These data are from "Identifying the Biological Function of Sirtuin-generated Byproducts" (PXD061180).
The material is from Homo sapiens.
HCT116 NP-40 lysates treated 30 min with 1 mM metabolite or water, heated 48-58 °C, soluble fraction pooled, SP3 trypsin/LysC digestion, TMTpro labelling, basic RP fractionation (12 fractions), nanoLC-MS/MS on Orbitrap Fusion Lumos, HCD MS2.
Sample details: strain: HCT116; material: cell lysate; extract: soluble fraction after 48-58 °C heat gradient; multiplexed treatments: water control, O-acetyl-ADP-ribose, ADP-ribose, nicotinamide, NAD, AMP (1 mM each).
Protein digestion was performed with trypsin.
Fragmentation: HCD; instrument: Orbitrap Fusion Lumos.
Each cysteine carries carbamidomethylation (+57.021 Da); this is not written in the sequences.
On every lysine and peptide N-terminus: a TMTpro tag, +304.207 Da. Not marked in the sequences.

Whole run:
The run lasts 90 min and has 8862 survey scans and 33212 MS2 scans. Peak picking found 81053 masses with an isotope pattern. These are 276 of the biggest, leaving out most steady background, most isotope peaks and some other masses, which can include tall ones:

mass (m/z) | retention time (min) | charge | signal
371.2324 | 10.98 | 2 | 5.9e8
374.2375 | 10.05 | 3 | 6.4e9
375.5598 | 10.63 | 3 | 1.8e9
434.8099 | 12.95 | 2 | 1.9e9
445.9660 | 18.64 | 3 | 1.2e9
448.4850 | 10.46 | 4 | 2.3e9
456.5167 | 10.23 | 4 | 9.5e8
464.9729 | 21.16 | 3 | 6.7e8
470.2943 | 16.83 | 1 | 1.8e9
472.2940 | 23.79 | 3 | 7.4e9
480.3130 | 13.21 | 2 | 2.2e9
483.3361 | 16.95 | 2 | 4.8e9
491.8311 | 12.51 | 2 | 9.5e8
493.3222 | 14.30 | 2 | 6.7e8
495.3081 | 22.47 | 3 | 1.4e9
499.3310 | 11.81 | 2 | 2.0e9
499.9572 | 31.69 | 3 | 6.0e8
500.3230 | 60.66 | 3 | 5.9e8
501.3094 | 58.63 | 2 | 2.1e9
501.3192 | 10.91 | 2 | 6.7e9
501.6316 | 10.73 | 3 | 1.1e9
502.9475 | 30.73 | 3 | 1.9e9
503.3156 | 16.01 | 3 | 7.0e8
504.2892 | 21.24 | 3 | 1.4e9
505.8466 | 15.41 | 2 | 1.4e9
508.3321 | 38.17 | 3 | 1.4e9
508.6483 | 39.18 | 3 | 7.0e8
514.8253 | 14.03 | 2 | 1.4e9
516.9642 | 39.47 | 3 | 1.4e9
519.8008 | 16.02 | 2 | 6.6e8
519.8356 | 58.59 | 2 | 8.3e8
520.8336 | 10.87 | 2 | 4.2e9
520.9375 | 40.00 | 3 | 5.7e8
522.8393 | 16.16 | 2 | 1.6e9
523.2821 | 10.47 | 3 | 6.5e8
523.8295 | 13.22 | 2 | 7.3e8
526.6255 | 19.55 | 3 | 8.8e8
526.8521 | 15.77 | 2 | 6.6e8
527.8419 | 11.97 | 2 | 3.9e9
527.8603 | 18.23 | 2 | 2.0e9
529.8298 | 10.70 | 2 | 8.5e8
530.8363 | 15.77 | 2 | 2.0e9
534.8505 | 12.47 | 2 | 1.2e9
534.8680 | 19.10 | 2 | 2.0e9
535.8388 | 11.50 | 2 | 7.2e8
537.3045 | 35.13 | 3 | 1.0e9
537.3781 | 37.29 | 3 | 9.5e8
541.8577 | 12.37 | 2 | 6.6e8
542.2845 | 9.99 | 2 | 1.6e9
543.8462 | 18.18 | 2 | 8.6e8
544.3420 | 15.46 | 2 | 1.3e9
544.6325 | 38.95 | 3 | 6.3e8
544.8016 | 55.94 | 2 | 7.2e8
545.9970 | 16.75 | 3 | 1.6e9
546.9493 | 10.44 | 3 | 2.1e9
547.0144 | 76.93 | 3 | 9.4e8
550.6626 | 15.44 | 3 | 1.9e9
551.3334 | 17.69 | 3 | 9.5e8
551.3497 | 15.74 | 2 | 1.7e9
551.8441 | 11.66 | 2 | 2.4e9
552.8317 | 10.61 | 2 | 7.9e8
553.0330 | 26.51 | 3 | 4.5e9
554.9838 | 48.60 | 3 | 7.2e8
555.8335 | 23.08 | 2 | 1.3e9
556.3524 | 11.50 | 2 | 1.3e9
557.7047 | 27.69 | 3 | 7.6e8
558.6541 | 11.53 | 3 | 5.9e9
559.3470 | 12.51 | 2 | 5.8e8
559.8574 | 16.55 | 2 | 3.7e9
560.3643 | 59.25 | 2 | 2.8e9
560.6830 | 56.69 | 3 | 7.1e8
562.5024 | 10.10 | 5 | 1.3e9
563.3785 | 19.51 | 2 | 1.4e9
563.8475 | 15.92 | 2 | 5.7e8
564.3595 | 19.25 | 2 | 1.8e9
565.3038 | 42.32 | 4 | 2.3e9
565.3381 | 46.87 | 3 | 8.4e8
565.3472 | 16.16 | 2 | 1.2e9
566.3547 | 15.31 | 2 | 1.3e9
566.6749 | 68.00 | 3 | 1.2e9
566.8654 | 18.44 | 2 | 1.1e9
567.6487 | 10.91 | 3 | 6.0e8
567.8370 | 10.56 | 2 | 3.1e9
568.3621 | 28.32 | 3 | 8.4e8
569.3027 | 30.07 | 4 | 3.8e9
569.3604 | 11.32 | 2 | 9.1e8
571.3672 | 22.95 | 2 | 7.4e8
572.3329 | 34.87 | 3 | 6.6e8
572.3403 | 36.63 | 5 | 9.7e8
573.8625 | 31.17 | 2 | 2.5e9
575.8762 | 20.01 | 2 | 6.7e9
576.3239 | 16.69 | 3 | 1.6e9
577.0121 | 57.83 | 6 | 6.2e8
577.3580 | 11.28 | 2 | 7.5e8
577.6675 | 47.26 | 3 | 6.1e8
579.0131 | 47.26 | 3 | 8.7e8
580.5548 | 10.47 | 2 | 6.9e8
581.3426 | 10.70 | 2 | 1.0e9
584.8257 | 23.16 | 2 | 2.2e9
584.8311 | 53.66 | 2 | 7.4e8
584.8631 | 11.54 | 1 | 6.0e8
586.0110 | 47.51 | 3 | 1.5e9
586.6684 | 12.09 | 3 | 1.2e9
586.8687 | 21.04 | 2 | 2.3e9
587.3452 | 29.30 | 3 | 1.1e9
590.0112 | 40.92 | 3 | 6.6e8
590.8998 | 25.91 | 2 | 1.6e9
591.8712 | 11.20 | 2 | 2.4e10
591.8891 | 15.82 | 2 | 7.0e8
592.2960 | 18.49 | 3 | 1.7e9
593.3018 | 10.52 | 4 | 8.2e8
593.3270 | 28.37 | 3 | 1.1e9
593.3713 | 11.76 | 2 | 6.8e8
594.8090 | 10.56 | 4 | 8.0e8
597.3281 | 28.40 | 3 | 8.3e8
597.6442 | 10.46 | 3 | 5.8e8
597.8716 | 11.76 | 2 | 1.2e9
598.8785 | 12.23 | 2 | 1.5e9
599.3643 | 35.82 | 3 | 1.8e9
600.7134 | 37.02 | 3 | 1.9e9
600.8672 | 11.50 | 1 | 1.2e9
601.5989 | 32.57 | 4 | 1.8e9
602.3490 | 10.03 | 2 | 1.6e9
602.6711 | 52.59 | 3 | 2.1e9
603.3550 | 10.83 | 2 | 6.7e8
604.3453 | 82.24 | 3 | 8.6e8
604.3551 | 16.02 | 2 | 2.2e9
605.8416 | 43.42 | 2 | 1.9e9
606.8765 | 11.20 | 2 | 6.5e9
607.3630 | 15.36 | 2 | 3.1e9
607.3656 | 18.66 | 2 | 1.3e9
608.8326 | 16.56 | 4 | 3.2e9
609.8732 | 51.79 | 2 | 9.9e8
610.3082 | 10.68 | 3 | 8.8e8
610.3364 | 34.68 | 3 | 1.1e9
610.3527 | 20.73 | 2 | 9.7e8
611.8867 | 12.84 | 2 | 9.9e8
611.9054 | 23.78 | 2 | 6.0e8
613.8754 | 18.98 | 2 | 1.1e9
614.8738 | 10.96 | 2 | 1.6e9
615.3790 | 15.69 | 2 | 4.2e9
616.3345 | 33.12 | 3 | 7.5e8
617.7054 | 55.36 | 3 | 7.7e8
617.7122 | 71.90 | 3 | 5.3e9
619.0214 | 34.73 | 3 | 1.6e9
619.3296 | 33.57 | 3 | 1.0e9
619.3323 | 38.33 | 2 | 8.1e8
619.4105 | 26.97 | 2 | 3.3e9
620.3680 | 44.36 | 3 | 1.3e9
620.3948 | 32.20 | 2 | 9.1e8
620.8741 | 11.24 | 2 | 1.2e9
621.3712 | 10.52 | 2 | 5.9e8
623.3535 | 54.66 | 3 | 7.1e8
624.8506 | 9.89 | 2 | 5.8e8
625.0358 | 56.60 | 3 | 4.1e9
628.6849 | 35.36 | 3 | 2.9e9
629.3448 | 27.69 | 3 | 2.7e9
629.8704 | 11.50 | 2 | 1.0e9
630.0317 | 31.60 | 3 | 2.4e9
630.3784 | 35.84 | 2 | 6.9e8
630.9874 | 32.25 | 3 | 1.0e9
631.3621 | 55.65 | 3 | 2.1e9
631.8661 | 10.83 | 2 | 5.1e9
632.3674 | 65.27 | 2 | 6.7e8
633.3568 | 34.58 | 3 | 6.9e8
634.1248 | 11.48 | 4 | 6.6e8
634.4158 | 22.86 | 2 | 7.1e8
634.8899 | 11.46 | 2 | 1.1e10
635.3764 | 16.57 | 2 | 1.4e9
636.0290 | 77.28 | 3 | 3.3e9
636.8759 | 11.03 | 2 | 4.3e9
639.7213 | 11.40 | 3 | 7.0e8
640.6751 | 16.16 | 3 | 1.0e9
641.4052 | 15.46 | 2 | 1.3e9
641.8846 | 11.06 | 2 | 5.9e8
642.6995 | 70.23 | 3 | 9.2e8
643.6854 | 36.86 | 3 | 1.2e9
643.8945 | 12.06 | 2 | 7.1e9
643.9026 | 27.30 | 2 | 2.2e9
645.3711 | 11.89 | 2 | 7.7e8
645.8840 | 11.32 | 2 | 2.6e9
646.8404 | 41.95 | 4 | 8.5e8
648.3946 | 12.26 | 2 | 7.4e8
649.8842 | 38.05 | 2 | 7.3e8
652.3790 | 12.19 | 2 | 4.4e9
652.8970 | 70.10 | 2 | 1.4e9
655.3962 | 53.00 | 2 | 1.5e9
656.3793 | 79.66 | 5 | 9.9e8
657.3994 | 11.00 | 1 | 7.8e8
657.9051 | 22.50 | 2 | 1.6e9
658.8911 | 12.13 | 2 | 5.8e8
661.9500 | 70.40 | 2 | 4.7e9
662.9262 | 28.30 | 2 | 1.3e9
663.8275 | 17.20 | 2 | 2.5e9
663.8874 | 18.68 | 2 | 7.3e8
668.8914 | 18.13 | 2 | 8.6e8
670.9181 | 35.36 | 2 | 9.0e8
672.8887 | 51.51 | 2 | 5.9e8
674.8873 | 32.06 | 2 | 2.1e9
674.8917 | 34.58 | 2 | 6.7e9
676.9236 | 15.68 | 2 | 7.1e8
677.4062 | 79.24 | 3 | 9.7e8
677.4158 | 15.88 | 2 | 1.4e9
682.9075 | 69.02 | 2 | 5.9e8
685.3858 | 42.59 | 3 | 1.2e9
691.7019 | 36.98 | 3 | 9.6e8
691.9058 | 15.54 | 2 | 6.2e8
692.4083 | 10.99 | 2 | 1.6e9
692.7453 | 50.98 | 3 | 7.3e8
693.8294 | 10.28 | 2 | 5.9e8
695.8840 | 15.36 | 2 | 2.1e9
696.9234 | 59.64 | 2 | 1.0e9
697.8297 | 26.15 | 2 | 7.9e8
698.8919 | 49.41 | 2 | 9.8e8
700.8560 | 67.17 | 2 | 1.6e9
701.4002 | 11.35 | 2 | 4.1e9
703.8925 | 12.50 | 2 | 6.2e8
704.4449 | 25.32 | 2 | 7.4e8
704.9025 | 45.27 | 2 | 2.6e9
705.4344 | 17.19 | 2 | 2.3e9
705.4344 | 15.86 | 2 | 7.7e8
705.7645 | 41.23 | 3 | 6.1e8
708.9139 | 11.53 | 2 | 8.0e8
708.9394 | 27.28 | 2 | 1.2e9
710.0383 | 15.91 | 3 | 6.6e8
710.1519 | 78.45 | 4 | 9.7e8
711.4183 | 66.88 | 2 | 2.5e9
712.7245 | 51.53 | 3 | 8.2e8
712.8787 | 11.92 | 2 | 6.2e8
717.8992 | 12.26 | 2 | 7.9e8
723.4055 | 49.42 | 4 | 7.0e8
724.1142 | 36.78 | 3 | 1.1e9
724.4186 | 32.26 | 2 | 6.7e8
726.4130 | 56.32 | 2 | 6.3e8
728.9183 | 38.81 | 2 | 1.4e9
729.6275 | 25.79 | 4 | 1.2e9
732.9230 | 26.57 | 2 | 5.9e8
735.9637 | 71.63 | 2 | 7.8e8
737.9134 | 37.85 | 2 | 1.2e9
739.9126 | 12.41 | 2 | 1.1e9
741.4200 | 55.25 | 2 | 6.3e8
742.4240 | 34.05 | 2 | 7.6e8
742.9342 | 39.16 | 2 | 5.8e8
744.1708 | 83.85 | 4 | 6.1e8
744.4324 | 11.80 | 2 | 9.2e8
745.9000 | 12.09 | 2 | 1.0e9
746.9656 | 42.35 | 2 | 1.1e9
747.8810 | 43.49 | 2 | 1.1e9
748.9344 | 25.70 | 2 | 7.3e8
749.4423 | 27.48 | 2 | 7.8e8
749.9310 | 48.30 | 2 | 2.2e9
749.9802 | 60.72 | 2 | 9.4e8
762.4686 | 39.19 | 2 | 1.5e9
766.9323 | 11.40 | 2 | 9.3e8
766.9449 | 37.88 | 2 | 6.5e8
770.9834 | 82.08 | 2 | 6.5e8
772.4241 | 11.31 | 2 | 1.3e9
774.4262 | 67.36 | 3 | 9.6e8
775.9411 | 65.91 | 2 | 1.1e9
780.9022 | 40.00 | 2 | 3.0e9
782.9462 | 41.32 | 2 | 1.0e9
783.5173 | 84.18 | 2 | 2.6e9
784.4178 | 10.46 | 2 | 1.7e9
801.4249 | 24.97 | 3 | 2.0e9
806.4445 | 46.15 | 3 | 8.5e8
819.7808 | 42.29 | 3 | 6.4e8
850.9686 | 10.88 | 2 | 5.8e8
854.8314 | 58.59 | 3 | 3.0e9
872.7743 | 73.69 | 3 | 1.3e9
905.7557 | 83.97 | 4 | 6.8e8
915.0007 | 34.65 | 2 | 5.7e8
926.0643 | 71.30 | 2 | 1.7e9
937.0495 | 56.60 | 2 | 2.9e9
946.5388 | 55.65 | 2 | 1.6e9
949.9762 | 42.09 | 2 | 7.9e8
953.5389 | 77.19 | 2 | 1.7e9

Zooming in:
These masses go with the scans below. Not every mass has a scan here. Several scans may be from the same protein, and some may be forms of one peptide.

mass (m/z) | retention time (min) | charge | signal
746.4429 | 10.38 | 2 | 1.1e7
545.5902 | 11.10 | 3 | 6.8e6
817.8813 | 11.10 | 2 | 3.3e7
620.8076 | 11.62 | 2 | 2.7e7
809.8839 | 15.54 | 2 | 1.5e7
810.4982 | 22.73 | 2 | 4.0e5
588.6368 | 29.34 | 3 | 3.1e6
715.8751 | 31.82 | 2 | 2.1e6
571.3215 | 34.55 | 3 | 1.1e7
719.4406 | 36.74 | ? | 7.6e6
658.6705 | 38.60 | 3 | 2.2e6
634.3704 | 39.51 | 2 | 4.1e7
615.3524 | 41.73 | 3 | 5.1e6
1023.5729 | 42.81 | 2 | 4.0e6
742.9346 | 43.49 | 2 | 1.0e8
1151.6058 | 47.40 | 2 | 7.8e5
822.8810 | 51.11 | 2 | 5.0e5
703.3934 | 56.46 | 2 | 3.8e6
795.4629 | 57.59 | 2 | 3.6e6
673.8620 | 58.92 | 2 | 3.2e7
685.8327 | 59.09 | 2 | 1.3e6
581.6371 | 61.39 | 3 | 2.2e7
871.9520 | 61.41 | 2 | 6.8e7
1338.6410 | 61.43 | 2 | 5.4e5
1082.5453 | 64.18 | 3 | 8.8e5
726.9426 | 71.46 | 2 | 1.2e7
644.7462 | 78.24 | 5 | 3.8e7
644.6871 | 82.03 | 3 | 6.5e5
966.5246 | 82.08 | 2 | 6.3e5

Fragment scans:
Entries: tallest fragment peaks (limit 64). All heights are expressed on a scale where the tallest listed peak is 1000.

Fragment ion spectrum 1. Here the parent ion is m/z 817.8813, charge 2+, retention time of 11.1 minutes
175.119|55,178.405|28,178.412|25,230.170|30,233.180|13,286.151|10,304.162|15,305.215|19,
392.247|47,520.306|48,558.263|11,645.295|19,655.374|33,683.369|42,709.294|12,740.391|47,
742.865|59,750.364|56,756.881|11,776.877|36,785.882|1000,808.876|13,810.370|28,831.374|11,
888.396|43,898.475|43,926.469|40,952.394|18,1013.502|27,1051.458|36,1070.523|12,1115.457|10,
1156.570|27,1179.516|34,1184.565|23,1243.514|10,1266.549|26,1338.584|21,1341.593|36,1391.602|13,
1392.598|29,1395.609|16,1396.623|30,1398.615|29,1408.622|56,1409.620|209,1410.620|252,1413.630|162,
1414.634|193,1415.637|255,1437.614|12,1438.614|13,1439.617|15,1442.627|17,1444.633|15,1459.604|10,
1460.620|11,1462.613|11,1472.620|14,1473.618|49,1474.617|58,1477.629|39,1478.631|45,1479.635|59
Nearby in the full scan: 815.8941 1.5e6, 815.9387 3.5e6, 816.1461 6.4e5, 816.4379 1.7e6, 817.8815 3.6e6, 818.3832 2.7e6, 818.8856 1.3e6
Proposed peptides:
1. SQYGWSGNM[Oxidation]ER - highly likely, 90%
Assigned peaks: 175.12 y_1 +R, 304.16 y_2 +E, 709.29 y_6, 952.39 y_8 +GW, 1115.46 y_9 +Y, 1243.51 y_10 +Q, 392.25 b_1 +S, 520.31 b_2 +Q, 683.37 b_3 +Y, 740.39 b_4 +G, 926.47 b_5 +W, 1013.50 b_6 +S, 1070.52 b_7 +G, 1184.57 b_8 +N, 286.15 y_2-H2O, 558.26 y_5-CH4SO, 645.30 y_6-CH4SO, 831.37 y_7-CH4SO, 888.40 y_8-CH4SO, 1051.46 y_9-CH4SO, 1179.52 y_10-CH4SO, 1442.63 b_10-H2O, 655.37 a_3, 898.48 a_5, 1156.57 a_8, 785.88 parent-CH4SO++, 808.88 parent-H2O++, 305.22 intact tag

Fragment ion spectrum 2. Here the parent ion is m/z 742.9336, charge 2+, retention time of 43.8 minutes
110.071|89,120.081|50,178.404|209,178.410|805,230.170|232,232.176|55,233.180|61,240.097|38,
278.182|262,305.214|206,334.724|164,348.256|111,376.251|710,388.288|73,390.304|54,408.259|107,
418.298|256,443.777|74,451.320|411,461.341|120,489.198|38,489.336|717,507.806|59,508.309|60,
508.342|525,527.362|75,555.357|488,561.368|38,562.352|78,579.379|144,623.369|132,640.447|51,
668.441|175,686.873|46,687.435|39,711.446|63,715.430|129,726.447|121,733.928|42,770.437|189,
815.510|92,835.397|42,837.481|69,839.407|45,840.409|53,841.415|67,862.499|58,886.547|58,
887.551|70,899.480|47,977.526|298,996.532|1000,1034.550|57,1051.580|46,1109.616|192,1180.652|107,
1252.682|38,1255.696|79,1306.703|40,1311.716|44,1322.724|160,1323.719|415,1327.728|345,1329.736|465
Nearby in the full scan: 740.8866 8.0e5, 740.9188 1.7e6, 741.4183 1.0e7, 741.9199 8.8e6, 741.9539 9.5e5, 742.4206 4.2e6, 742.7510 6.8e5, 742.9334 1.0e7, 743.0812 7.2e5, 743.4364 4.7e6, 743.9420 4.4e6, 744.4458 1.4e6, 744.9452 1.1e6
Proposed peptides:
1. ALPEFDGK - almost certain, 99%
Assigned peaks: 451.32 y_1 +K, 508.34 y_2 +G, 623.37 y_3 +D, 770.44 y_4 +F, 899.48 y_5 +E, 996.53 y_6 +P, 1109.62 y_7 +L, 376.25 b_1 +A, 489.34 b_2 +L, 715.43 b_4 +PE, 862.50 b_5 +F, 977.53 b_6 +D, 1034.55 b_7 +G, 348.26 a_1, 461.34 a_2, 687.44 a_4, 733.93 parent-H2O++, 489.20 PEFD internal, 120.08 imm F, 305.21 intact tag

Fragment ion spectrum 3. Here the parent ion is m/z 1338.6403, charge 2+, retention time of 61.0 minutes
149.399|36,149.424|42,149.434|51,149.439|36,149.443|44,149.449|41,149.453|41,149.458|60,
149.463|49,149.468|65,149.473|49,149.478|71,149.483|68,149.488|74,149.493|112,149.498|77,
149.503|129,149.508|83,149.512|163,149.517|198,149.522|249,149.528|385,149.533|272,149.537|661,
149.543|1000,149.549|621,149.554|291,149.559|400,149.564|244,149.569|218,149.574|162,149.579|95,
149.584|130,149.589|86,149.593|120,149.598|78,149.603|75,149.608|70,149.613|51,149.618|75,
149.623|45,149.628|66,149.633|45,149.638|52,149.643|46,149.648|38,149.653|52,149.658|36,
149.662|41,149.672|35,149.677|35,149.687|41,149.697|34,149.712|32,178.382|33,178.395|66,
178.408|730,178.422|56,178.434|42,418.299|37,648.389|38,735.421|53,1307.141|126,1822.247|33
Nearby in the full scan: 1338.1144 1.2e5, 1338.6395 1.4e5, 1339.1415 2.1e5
Proposed peptides:
1. LTESPCALVASQYGWSGNM[Oxidation]ER - about even, 60%
2. something unlisted - about even, 40%
Assigned peaks: 418.30 b_1 +L, 648.39 b_3 +TE, 735.42 b_4 +S

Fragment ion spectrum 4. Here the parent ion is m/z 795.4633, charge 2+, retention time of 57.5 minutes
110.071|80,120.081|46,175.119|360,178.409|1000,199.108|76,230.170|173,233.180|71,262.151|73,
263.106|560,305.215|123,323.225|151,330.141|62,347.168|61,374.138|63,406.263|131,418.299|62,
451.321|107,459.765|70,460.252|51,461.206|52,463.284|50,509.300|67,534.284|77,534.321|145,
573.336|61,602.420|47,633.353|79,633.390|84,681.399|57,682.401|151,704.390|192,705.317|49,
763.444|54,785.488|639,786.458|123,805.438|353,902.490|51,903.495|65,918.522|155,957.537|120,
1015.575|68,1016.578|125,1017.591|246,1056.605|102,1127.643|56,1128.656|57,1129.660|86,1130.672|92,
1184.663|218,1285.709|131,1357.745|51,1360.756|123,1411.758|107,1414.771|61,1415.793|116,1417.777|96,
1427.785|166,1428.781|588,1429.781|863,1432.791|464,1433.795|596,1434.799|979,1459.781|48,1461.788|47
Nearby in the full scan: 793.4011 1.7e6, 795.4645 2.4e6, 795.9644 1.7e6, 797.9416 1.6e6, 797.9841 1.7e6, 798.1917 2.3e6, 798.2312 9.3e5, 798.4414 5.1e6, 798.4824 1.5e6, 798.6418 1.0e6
Proposed peptides:
1. TGAVGDLVIIGDR - almost certain, 99%
Assigned peaks: 175.12 y_1 +R, 347.17 y_3 +GD, 460.25 y_4 +I, 573.34 y_5 +I, 785.49 y_7 +LV, 957.54 y_9 +GD, 1056.61 y_10 +V, 1127.64 y_11 +A, 1184.66 y_12 +G, 406.26 b_1 +T, 463.28 b_2 +G, 534.32 b_3 +A, 633.39 b_4 +V, 805.44 b_6 +GD, 918.52 b_7 +L, 1017.59 b_8 +V, 1130.67 b_9 +I, 330.14 y_3-NH3, 786.46 parent-H2O++, 305.22 intact tag, 1128.66 y_11 iso1

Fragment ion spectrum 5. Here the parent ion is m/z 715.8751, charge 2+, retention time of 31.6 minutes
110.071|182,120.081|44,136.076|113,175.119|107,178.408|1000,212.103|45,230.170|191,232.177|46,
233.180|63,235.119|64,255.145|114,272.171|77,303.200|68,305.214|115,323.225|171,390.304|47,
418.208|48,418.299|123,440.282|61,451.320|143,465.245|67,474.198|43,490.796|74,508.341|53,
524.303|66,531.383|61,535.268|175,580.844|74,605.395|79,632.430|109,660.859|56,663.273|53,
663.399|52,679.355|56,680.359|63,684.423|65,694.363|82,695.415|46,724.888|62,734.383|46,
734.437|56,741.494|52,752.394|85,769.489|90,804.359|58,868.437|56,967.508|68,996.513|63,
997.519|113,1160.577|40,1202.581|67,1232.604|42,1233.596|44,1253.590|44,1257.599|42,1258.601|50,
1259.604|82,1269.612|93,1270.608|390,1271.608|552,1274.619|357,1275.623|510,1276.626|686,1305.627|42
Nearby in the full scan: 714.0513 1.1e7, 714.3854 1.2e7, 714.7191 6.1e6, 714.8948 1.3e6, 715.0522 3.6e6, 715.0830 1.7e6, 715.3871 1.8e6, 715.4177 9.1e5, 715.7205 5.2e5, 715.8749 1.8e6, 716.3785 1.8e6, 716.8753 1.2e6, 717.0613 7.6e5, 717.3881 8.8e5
Proposed peptides:
1. CVSTPFYPR - highly likely, 90%
Assigned peaks: 175.12 y_1 +R, 272.17 y_2 +P, 679.36 y_5 +PFY, 465.25 b_1 +C, 752.39 b_4 +VST, 996.51 b_6 +PF, 255.15 y_2-NH3, 418.21 y_3-NH3, 734.38 b_4-H2O, 120.08 imm F, 136.08 imm Y, 305.21 intact tag

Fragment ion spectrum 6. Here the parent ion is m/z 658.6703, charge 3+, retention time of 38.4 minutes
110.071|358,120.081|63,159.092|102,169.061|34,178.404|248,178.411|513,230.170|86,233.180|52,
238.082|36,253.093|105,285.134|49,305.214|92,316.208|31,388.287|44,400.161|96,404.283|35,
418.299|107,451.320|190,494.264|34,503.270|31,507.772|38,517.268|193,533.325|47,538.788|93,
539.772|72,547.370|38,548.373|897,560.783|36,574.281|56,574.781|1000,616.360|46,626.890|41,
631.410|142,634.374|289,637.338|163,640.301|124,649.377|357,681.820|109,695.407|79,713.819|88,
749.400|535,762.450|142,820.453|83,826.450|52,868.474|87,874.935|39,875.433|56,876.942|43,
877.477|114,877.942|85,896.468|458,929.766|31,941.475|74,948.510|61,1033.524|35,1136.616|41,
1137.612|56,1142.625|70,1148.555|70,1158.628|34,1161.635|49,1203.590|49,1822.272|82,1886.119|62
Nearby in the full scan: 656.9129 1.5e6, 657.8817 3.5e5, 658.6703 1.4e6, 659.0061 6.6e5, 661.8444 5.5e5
Proposed peptides:
1. ITDDFHDMM[Oxidation]PK - almost certain, 99%
Assigned peaks: 451.32 y_1 +K, 548.37 y_2 +P, 695.41 y_3 +M[Oxidation], 826.45 y_4 +M, 941.48 y_5 +D, 539.77 y_6++ +H, 418.30 b_1 +I, 634.37 b_3 +TD, 749.40 b_4 +D, 896.47 b_5 +F, 1033.52 b_6 +H, 517.27 b_6++, 1148.56 b_7 +D, 574.78 b_7++, 640.30 b_8++ +M, 713.82 b_9++ +M[Oxidation], 631.41 y_3-CH4SO, 762.45 y_4-CH4SO, 877.48 y_5-CH4SO, 507.77 y_6-CH4SO++, 616.36 b_3-H2O, 868.47 a_5, 637.34 parent-CH4SO+++, 253.09 HD internal, 285.13 FH internal, 400.16 DFH internal, 110.07 imm H, 120.08 imm F, 305.21 intact tag

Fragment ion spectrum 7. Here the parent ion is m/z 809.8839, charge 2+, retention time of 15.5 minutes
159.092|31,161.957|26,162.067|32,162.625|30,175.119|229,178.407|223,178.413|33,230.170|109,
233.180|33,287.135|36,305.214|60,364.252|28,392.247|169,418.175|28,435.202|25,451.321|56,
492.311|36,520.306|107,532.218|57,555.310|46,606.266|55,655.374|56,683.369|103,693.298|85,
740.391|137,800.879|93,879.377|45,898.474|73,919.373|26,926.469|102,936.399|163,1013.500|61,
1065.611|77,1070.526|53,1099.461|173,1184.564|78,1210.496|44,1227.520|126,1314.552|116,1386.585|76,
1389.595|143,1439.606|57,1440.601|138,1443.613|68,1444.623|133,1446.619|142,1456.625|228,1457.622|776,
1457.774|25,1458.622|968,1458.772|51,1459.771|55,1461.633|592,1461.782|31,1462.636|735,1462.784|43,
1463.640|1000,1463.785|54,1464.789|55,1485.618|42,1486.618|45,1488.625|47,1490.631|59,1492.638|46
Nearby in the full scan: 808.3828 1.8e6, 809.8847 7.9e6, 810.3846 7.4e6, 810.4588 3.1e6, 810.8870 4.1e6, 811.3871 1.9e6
Compared with scan 1, the neutral mass is about 15.99 Da lighter. The peaks in common include scan 1's b_2, b_3, b_4, b_5, b_6, b_7, b_8 and y_1. Moved by the same mass: that scan's y_6 to 693.30, y_8 to 936.40, y_9 to 1099.46, y_10 to 1227.52.
Proposed peptides:
1. SQYGWSGNMER - almost certain, 99%
Assigned peaks: 175.12 y_1 +R, 435.20 y_3 +ME, 606.27 y_5 +GN, 693.30 y_6 +S, 879.38 y_7 +W, 936.40 y_8 +G, 1099.46 y_9 +Y, 1227.52 y_10 +Q, 392.25 b_1 +S, 520.31 b_2 +Q, 683.37 b_3 +Y, 740.39 b_4 +G, 926.47 b_5 +W, 1013.50 b_6 +S, 1070.53 b_7 +G, 1184.56 b_8 +N, 287.14 y_2-NH3, 418.18 y_3-NH3, 532.22 y_4-NH3, 919.37 y_8-NH3, 1210.50 y_10-NH3, 364.25 a_1, 492.31 a_2, 655.37 a_3, 898.47 a_5, 800.88 parent-H2O++, 159.09 imm W, 305.21 intact tag

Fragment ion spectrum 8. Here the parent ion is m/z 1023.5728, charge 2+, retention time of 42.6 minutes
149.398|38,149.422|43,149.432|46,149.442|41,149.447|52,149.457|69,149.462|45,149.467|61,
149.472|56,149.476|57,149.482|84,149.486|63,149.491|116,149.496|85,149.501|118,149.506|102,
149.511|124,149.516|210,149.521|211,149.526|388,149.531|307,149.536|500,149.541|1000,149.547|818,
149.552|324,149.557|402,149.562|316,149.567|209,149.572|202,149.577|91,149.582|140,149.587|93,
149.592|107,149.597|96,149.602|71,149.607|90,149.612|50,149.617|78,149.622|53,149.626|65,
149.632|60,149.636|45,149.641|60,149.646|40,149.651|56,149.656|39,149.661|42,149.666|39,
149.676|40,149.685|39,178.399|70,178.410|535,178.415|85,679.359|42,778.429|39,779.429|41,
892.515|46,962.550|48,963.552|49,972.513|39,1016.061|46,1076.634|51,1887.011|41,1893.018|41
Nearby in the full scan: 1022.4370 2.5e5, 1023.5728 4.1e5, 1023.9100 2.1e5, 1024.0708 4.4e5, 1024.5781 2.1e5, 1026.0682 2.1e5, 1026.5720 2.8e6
Proposed peptides:
1. TTGDVIAINYNEK - less likely, 25%
2. something unlisted - more likely than not, 75%
Assigned peaks: 679.36 b_4, 778.43 b_5 +V, 962.55 b_7 +IA, 963.55 b_7 iso1

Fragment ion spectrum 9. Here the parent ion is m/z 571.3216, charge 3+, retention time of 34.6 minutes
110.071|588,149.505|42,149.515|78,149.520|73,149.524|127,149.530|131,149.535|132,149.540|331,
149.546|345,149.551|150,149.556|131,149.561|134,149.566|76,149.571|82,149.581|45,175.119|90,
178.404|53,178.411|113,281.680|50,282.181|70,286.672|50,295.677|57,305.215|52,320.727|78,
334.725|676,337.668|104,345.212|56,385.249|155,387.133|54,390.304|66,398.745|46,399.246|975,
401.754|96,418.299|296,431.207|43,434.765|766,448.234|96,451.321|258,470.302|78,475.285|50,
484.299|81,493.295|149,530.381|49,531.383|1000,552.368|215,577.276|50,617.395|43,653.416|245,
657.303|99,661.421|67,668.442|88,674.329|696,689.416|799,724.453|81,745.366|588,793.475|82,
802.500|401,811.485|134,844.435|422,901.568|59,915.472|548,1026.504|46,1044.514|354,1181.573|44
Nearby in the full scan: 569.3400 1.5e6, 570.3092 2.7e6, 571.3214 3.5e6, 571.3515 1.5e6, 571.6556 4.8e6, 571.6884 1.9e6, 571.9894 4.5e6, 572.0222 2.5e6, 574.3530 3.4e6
Proposed peptides:
1. ILHEAVAPECLR - almost certain, 99%
Assigned peaks: 175.12 y_1 +R, 448.23 y_3 +CL, 577.28 y_4 +E, 674.33 y_5 +P, 337.67 y_5++, 745.37 y_6 +A, 844.44 y_7 +V, 915.47 y_8 +A, 1044.51 y_9 +E, 1181.57 y_10 +H, 418.30 b_1 +I, 531.38 b_2 +L, 668.44 b_3 +H, 334.73 b_3++, 399.25 b_4++ +E, 434.77 b_5++ +A, 484.30 b_6++ +V, 431.21 y_3-NH3, 657.30 y_5-NH3, 1026.50 y_9-H2O, 390.30 a_1, 387.13 PEC internal, 110.07 imm H, 305.22 intact tag

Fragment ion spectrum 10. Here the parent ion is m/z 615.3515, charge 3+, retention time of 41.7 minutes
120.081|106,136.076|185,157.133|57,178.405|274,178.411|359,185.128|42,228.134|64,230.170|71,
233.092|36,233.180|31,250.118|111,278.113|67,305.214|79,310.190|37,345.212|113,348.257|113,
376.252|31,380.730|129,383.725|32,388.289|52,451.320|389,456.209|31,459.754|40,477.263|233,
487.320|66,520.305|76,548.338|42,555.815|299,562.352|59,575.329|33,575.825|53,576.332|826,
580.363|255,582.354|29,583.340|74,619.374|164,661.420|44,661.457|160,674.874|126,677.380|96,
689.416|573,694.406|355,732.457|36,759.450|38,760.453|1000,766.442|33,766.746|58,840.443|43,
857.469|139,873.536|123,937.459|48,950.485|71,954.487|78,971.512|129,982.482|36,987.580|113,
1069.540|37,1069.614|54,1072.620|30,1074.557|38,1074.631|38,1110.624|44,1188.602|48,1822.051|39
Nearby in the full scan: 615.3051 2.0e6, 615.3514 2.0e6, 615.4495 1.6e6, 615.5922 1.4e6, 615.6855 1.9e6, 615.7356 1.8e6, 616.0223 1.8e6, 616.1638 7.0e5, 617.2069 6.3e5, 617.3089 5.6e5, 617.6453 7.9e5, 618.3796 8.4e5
Proposed peptides:
1. GDVIAINYNEK - almost certain, 99%
Assigned peaks: 451.32 y_1 +K, 580.36 y_2 +E, 694.41 y_3 +N, 857.47 y_4 +Y, 971.51 y_5 +N, 477.26 b_2 +GD, 576.33 b_3 +V, 689.42 b_4 +I, 760.45 b_5 +A, 873.54 b_6 +I, 987.58 b_7 +N, 562.35 y_2-H2O, 677.38 y_3-NH3, 840.44 y_4-NH3, 954.49 y_5-NH3, 548.34 a_3, 661.42 a_4, 732.46 a_5, 157.13 IA-CO internal, 185.13 IA internal, 228.13 IN internal, 250.12 NY-CO internal, 278.11 NY internal, 136.08 imm Y, 305.21 intact tag

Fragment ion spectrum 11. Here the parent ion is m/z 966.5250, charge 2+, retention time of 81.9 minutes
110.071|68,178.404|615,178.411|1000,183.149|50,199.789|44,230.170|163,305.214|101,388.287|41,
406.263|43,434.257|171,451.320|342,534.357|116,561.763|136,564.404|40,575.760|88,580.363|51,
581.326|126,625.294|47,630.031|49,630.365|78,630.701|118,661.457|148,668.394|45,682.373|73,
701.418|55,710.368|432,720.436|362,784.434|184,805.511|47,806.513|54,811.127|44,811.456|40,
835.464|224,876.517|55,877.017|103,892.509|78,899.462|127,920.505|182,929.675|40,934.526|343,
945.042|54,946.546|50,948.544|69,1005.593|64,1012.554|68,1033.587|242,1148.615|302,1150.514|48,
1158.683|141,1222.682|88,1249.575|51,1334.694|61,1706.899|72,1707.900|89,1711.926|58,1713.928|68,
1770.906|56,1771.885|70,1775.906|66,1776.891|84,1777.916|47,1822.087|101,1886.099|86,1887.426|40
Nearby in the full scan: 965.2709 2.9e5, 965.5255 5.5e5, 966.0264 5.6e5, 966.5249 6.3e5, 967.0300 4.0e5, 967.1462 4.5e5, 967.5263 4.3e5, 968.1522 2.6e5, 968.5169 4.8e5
Proposed peptides:
1. EFEPLLN[Deamidated]WM[Oxidation]K - almost certain, 98%
Assigned peaks: 451.32 y_1 +K, 784.43 y_3 +WM[Oxidation], 899.46 y_4 +N[Deamidated], 1012.55 y_5 +L, 1222.68 y_7 +PL, 434.26 b_1 +E, 581.33 b_2 +F, 710.37 b_3 +E, 920.51 b_5 +PL, 1033.59 b_6 +L, 1148.62 b_7 +N[Deamidated], 1334.69 b_8 +W, 534.36 y_2-CH4SO, 720.44 y_3-CH4SO, 835.46 y_4-CH4SO, 948.54 y_5-CH4SO, 1158.68 y_7-CH4SO, 406.26 a_1, 682.37 a_3, 892.51 a_5, 1005.59 a_6, 934.53 parent-CH4SO++, 305.21 intact tag

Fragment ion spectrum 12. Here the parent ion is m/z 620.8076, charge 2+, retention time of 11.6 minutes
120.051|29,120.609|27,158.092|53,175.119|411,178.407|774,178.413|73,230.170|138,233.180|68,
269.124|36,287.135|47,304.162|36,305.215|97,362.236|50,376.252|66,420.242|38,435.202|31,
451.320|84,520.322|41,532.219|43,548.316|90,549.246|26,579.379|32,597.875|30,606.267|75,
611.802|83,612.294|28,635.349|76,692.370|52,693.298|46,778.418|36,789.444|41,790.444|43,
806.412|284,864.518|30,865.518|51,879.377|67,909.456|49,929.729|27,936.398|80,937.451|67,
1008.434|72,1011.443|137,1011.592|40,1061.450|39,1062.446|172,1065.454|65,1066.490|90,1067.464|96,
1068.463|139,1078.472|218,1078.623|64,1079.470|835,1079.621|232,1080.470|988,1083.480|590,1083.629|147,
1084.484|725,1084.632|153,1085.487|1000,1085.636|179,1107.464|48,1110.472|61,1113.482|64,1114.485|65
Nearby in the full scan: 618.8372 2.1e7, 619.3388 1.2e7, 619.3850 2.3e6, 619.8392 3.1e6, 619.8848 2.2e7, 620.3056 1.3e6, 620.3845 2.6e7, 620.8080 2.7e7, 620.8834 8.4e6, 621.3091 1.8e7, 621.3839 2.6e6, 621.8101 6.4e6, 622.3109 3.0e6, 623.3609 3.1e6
Against scan 7, this peptide measures about 378.15 Da lighter. Shared peaks include scan 7's y_1, y_3, y_5, y_6 and y_7. Moved by the same mass: that scan's b_4 to 362.24 (b_1 here), b_5 to 548.32 (b_2 here), b_6 to 635.35 (b_3 here), b_7 to 692.37 (b_4 here), b_8 to 806.41 (b_5 here).
Proposed peptides:
1. GWSGNMER - almost certain, 99%
Assigned peaks: 175.12 y_1 +R, 304.16 y_2 +E, 435.20 y_3 +M, 549.25 y_4 +N, 606.27 y_5 +G, 693.30 y_6 +S, 879.38 y_7 +W, 362.24 b_1 +G, 548.32 b_2 +W, 635.35 b_3 +S, 692.37 b_4 +G, 806.41 b_5 +N, 937.45 b_6 +M, 1066.49 b_7 +E, 158.09 y_1-NH3, 287.14 y_2-NH3, 532.22 y_4-NH3, 520.32 a_2, 778.42 a_5, 909.46 a_6, 611.80 parent-H2O++, 612.29 parent-NH3++, 305.22 intact tag

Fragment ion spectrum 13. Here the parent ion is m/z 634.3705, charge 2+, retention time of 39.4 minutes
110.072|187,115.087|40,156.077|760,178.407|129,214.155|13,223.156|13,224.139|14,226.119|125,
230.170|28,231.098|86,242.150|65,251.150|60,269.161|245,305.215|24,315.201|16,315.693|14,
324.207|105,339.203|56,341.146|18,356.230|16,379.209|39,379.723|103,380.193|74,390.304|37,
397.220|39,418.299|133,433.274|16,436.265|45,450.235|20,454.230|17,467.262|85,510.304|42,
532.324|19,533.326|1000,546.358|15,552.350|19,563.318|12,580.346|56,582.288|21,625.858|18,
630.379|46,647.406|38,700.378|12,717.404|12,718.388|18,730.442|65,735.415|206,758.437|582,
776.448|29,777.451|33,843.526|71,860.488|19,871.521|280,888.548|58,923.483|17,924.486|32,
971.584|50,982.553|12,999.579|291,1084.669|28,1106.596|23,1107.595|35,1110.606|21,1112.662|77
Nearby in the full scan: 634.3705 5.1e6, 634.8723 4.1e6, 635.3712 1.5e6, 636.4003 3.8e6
Proposed peptides:
1. LDPQLQLH - almost certain, 99%
Assigned peaks: 156.08 y_1 +H, 269.16 y_2 +L, 397.22 y_3 +Q, 510.30 y_4 +L, 735.42 y_6 +PQ, 418.30 b_1 +L, 533.33 b_2 +D, 630.38 b_3 +P, 758.44 b_4 +Q, 871.52 b_5 +L, 999.58 b_6 +Q, 1112.66 b_7 +L, 251.15 y_2-H2O, 379.21 y_3-H2O, 380.19 y_3-NH3, 718.39 y_6-NH3, 982.55 b_6-NH3, 390.30 a_1, 730.44 a_4, 843.53 a_5, 971.58 a_6, 1084.67 a_7, 625.86 parent-NH3++, 214.16 QL-CO internal, 226.12 PQ internal, 242.15 QL internal, 339.20 PQL internal, 341.15 DPQ internal, 454.23 DPQL internal, 467.26 PQLQ internal, 580.35 PQLQL internal, 110.07 imm H, 305.22 intact tag

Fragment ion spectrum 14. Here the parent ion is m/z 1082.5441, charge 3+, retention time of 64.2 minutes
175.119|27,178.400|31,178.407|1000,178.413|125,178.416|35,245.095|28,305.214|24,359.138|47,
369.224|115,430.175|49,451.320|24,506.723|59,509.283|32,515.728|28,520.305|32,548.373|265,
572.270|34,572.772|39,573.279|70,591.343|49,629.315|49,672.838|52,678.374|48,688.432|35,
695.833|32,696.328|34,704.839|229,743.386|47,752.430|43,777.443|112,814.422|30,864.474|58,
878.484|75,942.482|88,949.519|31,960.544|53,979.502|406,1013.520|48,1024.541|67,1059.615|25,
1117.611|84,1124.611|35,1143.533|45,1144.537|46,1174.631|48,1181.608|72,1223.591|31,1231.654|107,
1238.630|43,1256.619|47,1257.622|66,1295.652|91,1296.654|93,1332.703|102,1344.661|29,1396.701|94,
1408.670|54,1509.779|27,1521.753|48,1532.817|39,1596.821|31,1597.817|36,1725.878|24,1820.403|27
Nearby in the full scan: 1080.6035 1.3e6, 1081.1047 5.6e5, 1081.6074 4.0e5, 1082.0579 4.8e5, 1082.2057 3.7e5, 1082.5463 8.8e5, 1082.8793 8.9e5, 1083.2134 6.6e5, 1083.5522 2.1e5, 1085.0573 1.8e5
Proposed peptides:
1. SQASVSDPM[Oxidation]NALQSLTGGPAAGAAGIGM[Oxidation]PPR - almost certain, 99%
Assigned peaks: 175.12 y_1 +R, 369.22 y_3 +PP, 573.28 y_5 +GM[Oxidation], 743.39 y_7 +GI, 814.42 y_8 +A, 942.48 y_10 +GA, 1013.52 y_11 +A, 1181.61 y_13 +PA, 1238.63 y_14 +G, 1295.65 y_15 +G, 1396.70 y_16 +T, 1509.78 y_17 +L, 1596.82 y_18 +S, 520.31 b_2 +SQ, 591.34 b_3 +A, 678.37 b_4 +S, 777.44 b_5 +V, 864.47 b_6 +S, 979.50 b_7 +D, 1223.59 b_9 +PM[Oxidation], 1408.67 b_11 +NA, 1521.75 b_12 +L, 509.28 y_5-CH4SO, 878.48 y_10-CH4SO, 949.52 y_11-CH4SO, 1117.61 y_13-CH4SO, 1174.63 y_14-CH4SO, 1231.65 y_15-CH4SO, 1332.70 y_16-CH4SO, 1532.82 y_18-CH4SO, 359.14 PM[Oxidation]N internal, 430.18 PM[Oxidation]NA internal, 305.21 intact tag, 1296.65 y_15 iso1, 1597.82 y_18 iso1

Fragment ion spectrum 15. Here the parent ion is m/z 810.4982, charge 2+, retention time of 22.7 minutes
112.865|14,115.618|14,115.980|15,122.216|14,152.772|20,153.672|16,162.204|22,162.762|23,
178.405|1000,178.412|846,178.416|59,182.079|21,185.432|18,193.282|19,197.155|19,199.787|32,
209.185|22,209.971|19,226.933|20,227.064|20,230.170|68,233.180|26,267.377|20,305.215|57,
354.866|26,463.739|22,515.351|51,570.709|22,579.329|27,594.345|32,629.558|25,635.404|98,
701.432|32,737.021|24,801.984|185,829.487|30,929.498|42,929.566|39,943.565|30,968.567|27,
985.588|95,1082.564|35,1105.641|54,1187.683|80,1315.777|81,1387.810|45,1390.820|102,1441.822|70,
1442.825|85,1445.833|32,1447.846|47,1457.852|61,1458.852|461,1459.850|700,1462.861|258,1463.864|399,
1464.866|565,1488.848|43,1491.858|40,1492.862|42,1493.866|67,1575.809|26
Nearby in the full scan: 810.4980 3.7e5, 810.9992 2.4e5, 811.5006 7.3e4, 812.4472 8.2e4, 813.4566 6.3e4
Proposed peptides:
1. PIWQRPSK - less likely, 35%
2. something unlisted - more likely than not, 65%
Assigned peaks: 635.40 y_3 +PSK, 1105.64 y_6 +WQR, 515.35 b_2 +PI, 701.43 b_3 +W, 829.49 b_4 +Q, 985.59 b_5 +R, 968.57 b_5-NH3, 801.98 parent-NH3++, 305.22 intact tag

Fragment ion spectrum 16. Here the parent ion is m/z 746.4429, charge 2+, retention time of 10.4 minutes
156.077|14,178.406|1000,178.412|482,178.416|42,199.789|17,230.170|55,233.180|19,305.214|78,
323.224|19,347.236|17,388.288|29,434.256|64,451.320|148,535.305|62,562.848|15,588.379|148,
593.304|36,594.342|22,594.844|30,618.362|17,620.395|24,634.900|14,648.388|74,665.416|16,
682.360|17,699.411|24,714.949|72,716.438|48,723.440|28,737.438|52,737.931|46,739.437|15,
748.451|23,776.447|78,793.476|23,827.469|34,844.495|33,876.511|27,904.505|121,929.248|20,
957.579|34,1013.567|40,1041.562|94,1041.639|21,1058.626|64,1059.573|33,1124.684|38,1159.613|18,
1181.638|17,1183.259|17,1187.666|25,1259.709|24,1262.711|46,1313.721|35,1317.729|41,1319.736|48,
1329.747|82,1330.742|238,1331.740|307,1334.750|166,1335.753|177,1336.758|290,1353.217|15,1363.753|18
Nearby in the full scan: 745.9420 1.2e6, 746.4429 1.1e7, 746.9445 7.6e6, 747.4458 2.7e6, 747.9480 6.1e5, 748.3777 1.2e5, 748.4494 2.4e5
Proposed peptides:
1. ETLQQHK - almost certain, 99%
Assigned peaks: 451.32 y_1 +K, 588.38 y_2 +H, 716.44 y_3 +Q, 844.50 y_4 +Q, 957.58 y_5 +L, 1058.63 y_6 +T, 434.26 b_1 +E, 535.31 b_2 +T, 648.39 b_3 +L, 776.45 b_4 +Q, 904.51 b_5 +Q, 1041.56 b_6 +H, 699.41 y_3-NH3, 827.47 y_4-NH3, 620.40 a_3, 748.45 a_4, 876.51 a_5, 1013.57 a_6, 737.44 parent-H2O++, 737.93 parent-NH3++, 305.21 intact tag

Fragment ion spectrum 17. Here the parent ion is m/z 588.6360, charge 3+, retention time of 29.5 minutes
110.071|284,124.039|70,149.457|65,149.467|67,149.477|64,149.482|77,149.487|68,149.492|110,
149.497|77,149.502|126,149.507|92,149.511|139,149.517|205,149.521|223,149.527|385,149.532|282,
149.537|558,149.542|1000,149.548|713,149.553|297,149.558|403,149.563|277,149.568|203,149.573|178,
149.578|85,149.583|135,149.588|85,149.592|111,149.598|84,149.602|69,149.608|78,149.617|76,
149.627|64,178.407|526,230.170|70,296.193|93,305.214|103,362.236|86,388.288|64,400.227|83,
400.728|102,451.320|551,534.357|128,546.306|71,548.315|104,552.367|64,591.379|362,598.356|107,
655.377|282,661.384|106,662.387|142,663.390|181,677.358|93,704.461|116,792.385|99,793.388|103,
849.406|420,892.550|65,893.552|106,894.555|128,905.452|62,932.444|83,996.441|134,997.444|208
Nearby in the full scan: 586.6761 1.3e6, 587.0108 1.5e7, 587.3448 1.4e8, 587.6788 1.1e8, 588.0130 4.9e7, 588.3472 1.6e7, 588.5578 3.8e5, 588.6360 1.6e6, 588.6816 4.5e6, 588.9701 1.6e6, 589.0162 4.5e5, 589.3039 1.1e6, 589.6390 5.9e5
Proposed peptides:
1. GWEDGM[Oxidation]LGM[Oxidation]K - almost certain, 99%
Assigned peaks: 451.32 y_1 +K, 598.36 y_2 +M[Oxidation], 655.38 y_3 +G, 362.24 b_1 +G, 548.32 b_2 +W, 677.36 b_3 +E, 792.39 b_4 +D, 849.41 b_5 +G, 996.44 b_6 +M[Oxidation], 534.36 y_2-CH4SO, 591.38 y_3-CH4SO, 704.46 y_4-CH4SO, 932.44 b_6-CH4SO, 305.21 intact tag

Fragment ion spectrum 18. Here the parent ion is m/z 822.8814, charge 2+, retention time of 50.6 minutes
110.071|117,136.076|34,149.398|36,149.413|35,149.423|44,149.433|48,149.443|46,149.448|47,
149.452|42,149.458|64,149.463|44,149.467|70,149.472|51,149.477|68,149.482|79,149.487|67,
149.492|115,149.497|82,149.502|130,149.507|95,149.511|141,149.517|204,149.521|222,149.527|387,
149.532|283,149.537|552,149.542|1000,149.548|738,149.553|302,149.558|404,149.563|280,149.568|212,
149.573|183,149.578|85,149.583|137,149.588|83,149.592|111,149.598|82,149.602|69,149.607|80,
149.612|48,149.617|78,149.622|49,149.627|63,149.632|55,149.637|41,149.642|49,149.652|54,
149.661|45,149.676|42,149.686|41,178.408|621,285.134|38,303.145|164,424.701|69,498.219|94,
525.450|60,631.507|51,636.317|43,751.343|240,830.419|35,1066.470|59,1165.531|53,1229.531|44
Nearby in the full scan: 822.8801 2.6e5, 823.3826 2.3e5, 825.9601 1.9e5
Proposed peptides:
1. ESDDPM[Oxidation]AYIHF - about even, 60%
2. something unlisted - about even, 40%
Assigned peaks: 303.15 y_2 +HF, 636.32 b_3 +ESD, 751.34 b_4 +D, 1066.47 b_7 +PM[Oxidation]A, 1229.53 b_8 +Y, 285.13 y_2-H2O, 830.42 y_7-CH4SO, 1165.53 b_8-CH4SO, 110.07 imm H, 136.08 imm Y

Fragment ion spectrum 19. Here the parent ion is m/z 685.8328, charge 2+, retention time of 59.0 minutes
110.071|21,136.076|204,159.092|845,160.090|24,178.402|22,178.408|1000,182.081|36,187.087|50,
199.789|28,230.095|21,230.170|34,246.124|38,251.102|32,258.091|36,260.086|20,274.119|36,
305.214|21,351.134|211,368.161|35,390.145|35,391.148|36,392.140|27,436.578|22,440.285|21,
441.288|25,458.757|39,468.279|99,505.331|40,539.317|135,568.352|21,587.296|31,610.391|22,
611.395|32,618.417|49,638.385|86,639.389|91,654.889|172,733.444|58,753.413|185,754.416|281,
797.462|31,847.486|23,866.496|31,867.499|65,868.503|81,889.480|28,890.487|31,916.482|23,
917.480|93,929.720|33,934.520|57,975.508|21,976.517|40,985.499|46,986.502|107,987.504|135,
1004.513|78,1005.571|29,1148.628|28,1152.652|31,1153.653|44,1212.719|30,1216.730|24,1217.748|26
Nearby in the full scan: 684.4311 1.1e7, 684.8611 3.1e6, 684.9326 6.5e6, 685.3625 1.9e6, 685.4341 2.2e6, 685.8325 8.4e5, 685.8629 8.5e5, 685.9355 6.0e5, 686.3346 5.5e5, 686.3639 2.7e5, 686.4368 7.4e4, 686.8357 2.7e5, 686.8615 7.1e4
Proposed peptides:
1. YAVDYSWY - almost certain, 99%
Assigned peaks: 182.08 y_1 +Y, 368.16 y_2 +W, 468.28 b_1 +Y, 539.32 b_2 +A, 638.39 b_3 +V, 753.41 b_4 +D, 916.48 b_5 +Y, 985.50 b_6-H2O, 440.29 a_1, 610.39 a_3, 136.08 imm Y, 159.09 imm W, 305.21 intact tag

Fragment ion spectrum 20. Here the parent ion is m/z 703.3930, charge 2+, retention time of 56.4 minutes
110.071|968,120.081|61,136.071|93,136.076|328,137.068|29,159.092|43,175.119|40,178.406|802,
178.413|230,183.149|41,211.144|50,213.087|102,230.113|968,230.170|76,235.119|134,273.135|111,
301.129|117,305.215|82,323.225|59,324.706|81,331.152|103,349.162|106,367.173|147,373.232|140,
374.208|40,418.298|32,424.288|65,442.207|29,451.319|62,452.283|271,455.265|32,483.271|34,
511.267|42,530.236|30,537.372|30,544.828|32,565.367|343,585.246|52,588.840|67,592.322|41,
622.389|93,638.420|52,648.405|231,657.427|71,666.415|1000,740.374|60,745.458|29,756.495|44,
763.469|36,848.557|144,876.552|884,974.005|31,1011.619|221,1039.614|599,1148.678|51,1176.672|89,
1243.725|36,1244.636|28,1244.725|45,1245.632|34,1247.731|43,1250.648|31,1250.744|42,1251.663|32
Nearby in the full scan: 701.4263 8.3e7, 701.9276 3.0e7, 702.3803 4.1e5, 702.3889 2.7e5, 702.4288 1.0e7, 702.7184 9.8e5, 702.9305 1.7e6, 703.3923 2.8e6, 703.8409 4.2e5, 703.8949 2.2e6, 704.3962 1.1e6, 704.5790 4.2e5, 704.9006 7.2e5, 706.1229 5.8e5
Proposed peptides:
1. FLTPIYHPN - almost certain, 99%
Assigned peaks: 230.11 y_2 +PN, 367.17 y_3 +H, 530.24 y_4 +Y, 740.37 y_6 +PI, 452.28 b_1 +F, 565.37 b_2 +L, 666.42 b_3 +T, 763.47 b_4 +P, 876.55 b_5 +I, 1039.61 b_6 +Y, 1176.67 b_7 +H, 588.84 b_7++, 213.09 y_2-NH3, 349.16 y_3-H2O, 648.41 b_3-H2O, 745.46 b_4-H2O, 424.29 a_1, 537.37 a_2, 638.42 a_3, 848.56 a_5, 1011.62 a_6, 1148.68 a_7, 183.15 PI-CO internal, 211.14 PI internal, 235.12 HP internal, 273.14 YH-CO internal, 301.13 YH internal, 374.21 PIY internal, 511.27 PIYH internal, 110.07 imm H, 120.08 imm F, 136.08 imm Y, 305.22 intact tag

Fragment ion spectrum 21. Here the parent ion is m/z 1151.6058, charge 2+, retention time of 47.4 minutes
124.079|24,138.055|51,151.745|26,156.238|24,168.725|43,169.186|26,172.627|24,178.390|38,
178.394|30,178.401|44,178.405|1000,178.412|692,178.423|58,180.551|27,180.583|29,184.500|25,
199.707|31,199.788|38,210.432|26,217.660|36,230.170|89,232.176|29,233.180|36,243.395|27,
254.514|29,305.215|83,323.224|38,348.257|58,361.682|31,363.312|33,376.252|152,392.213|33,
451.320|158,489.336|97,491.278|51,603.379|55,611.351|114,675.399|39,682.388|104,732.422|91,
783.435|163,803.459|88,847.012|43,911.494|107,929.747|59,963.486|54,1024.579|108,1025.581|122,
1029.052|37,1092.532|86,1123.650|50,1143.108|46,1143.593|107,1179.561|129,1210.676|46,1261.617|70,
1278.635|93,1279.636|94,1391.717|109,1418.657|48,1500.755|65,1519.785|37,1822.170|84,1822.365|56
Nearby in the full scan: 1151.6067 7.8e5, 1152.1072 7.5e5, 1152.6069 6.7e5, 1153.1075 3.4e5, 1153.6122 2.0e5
Proposed peptides:
1. ALNEACESVIQTACK - almost certain, 99%
Assigned peaks: 451.32 y_1 +K, 611.35 y_2 +C, 682.39 y_3 +A, 783.44 y_4 +T, 911.49 y_5 +Q, 1024.58 y_6 +I, 1123.65 y_7 +V, 1210.68 y_8 +S, 376.25 b_1 +A, 489.34 b_2 +L, 603.38 b_3 +N, 732.42 b_4 +E, 803.46 b_5 +A, 963.49 b_6 +C, 1092.53 b_7 +E, 1179.56 b_8 +S, 1278.64 b_9 +V, 1391.72 b_10 +I, 1519.79 b_11 +Q, 1261.62 b_9-NH3, 348.26 a_1, 305.22 intact tag, 1025.58 y_6 iso1, 1279.64 b_9 iso1

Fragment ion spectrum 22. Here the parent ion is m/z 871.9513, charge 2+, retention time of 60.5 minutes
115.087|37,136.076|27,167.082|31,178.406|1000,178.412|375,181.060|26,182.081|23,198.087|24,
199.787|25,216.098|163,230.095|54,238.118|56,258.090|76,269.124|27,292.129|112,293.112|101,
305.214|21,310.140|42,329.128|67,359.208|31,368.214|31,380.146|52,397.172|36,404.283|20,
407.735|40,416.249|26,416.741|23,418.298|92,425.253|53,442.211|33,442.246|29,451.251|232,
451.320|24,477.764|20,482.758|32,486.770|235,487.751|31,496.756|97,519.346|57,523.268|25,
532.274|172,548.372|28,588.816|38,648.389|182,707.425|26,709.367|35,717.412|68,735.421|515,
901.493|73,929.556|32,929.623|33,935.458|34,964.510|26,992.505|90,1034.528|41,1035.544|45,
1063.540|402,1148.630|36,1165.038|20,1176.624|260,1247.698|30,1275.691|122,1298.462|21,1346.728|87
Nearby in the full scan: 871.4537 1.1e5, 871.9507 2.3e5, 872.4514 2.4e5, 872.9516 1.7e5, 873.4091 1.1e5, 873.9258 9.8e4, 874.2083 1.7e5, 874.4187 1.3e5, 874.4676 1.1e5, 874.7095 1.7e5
Proposed peptides:
1. LTESPCALVASQY - almost certain, 99%
Assigned peaks: 182.08 y_1 +Y, 310.14 y_2 +Q, 397.17 y_3 +S, 418.30 b_1 +L, 519.35 b_2 +T, 648.39 b_3 +E, 735.42 b_4 +S, 992.51 b_6 +PC, 1063.54 b_7 +A, 1176.62 b_8 +L, 1275.69 b_9 +V, 1346.73 b_10 +A, 292.13 y_2-H2O, 293.11 y_2-NH3, 380.15 y_3-NH3, 717.41 b_4-H2O, 707.43 a_4, 964.51 a_6, 1035.54 a_7, 1148.63 a_8, 1247.70 a_9, 329.13 PCA internal, 442.21 PCAL internal, 136.08 imm Y, 305.21 intact tag

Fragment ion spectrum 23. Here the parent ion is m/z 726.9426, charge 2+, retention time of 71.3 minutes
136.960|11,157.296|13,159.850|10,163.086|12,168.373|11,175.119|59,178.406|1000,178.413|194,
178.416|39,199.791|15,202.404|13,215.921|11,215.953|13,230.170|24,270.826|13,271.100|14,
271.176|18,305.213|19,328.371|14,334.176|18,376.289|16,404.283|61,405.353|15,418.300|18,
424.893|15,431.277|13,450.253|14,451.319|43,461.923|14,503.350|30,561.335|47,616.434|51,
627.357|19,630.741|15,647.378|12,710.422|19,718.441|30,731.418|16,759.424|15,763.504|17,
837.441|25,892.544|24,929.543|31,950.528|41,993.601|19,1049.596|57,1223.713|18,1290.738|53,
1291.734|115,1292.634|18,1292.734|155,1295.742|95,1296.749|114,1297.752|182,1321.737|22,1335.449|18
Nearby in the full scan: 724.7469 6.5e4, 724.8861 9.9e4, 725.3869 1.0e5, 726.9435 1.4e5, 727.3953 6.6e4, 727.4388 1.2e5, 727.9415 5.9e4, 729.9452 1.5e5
Proposed peptides:
1. VVLFETATLR - almost certain, 99%
Assigned peaks: 175.12 y_1 +R, 561.34 y_5, 837.44 y_7 +FE, 950.53 y_8 +L, 1049.60 y_9 +V, 404.28 b_1 +V, 503.35 b_2 +V, 616.43 b_3 +L, 763.50 b_4 +F, 892.54 b_5 +E, 993.60 b_6 +T, 271.18 y_2-NH3, 376.29 a_1, 305.21 intact tag

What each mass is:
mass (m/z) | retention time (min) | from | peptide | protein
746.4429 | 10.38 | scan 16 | ETLQQHK | HSP90B1 (or a close relative)
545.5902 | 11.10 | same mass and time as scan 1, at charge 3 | SQYGWSGNM[Oxidation]ER | HSP90B1 (or a close relative)
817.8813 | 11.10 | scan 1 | SQYGWSGNM[Oxidation]ER | HSP90B1 (or a close relative)
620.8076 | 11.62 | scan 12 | GWSGNMER | HSP90B1 (or a close relative)
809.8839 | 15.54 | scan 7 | SQYGWSGNMER | HSP90B1 (or a close relative)
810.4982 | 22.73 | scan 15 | PIWQRPSK (only a guess) | HSP90B1, if the peptide is right
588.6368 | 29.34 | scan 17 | GWEDGM[Oxidation]LGM[Oxidation]K | FKBP15
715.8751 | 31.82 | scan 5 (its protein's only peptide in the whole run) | CVSTPFYPR | NBAS (rests on one peptide)
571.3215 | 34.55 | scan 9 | ILHEAVAPECLR | AARS2
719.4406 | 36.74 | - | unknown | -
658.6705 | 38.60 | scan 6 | ITDDFHDMM[Oxidation]PK | HSP90B1
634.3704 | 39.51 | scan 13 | LDPQLQLH | GLG1
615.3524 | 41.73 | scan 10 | GDVIAINYNEK | UFD1
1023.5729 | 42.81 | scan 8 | TTGDVIAINYNEK (only a guess) | UFD1, if the peptide is right
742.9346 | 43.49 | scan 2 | ALPEFDGK | HSP90B1 (or a close relative)
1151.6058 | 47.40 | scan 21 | ALNEACESVIQTACK | GLG1
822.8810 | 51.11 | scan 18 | ESDDPM[Oxidation]AYIHF (uncertain) | HSP90B1, if the peptide is right
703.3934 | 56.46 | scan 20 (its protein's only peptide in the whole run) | FLTPIYHPN | UBE2T (rests on one peptide)
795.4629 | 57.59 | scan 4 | TGAVGDLVIIGDR | AARS2
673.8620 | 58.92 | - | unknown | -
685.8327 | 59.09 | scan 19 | YAVDYSWY | AP2A1
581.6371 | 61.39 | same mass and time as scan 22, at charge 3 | LTESPCALVASQY | HSP90B1
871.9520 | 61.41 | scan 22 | LTESPCALVASQY | HSP90B1
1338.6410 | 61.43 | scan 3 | LTESPCALVASQYGWSGNM[Oxidation]ER (uncertain) | HSP90B1, if the peptide is right
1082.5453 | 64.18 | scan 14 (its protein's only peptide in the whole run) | SQASVSDPM[Oxidation]NALQSLTGGPAAGAAGIGM[Oxidation]PPR | MED15 (rests on one peptide)
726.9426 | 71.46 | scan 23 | VVLFETATLR | HSP90B1
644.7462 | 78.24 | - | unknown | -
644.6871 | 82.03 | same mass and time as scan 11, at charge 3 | EFEPLLN[Deamidated]WM[Oxidation]K | HSP90B1
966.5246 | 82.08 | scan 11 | EFEPLLN[Deamidated]WM[Oxidation]K | HSP90B1

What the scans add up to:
- Scans 1, 2, 6, 7, 11, 12, 16, 22 and 23: 8 peptides of Endoplasmin (HSP90B1, P14625). These scans cover residues 418-428, 449-455, 579-586, 614-623, 640-660 and 715-724 of its 803 residues. 4 of the peptides could also come from a close relative. Scans 3, 15 and 18 may belong here too.
- Scans 4 and 9: 2 peptides of Alanine--tRNA ligase, mitochondrial (AARS2, Q5JTZ9). These scans cover residues 600-611 and 757-769 of its 985 residues.
- Scans 13 and 21: 2 peptides of Golgi apparatus protein 1 (GLG1, Q92896). These scans cover residues 502-516 and 1001-1008 of its 1179 residues.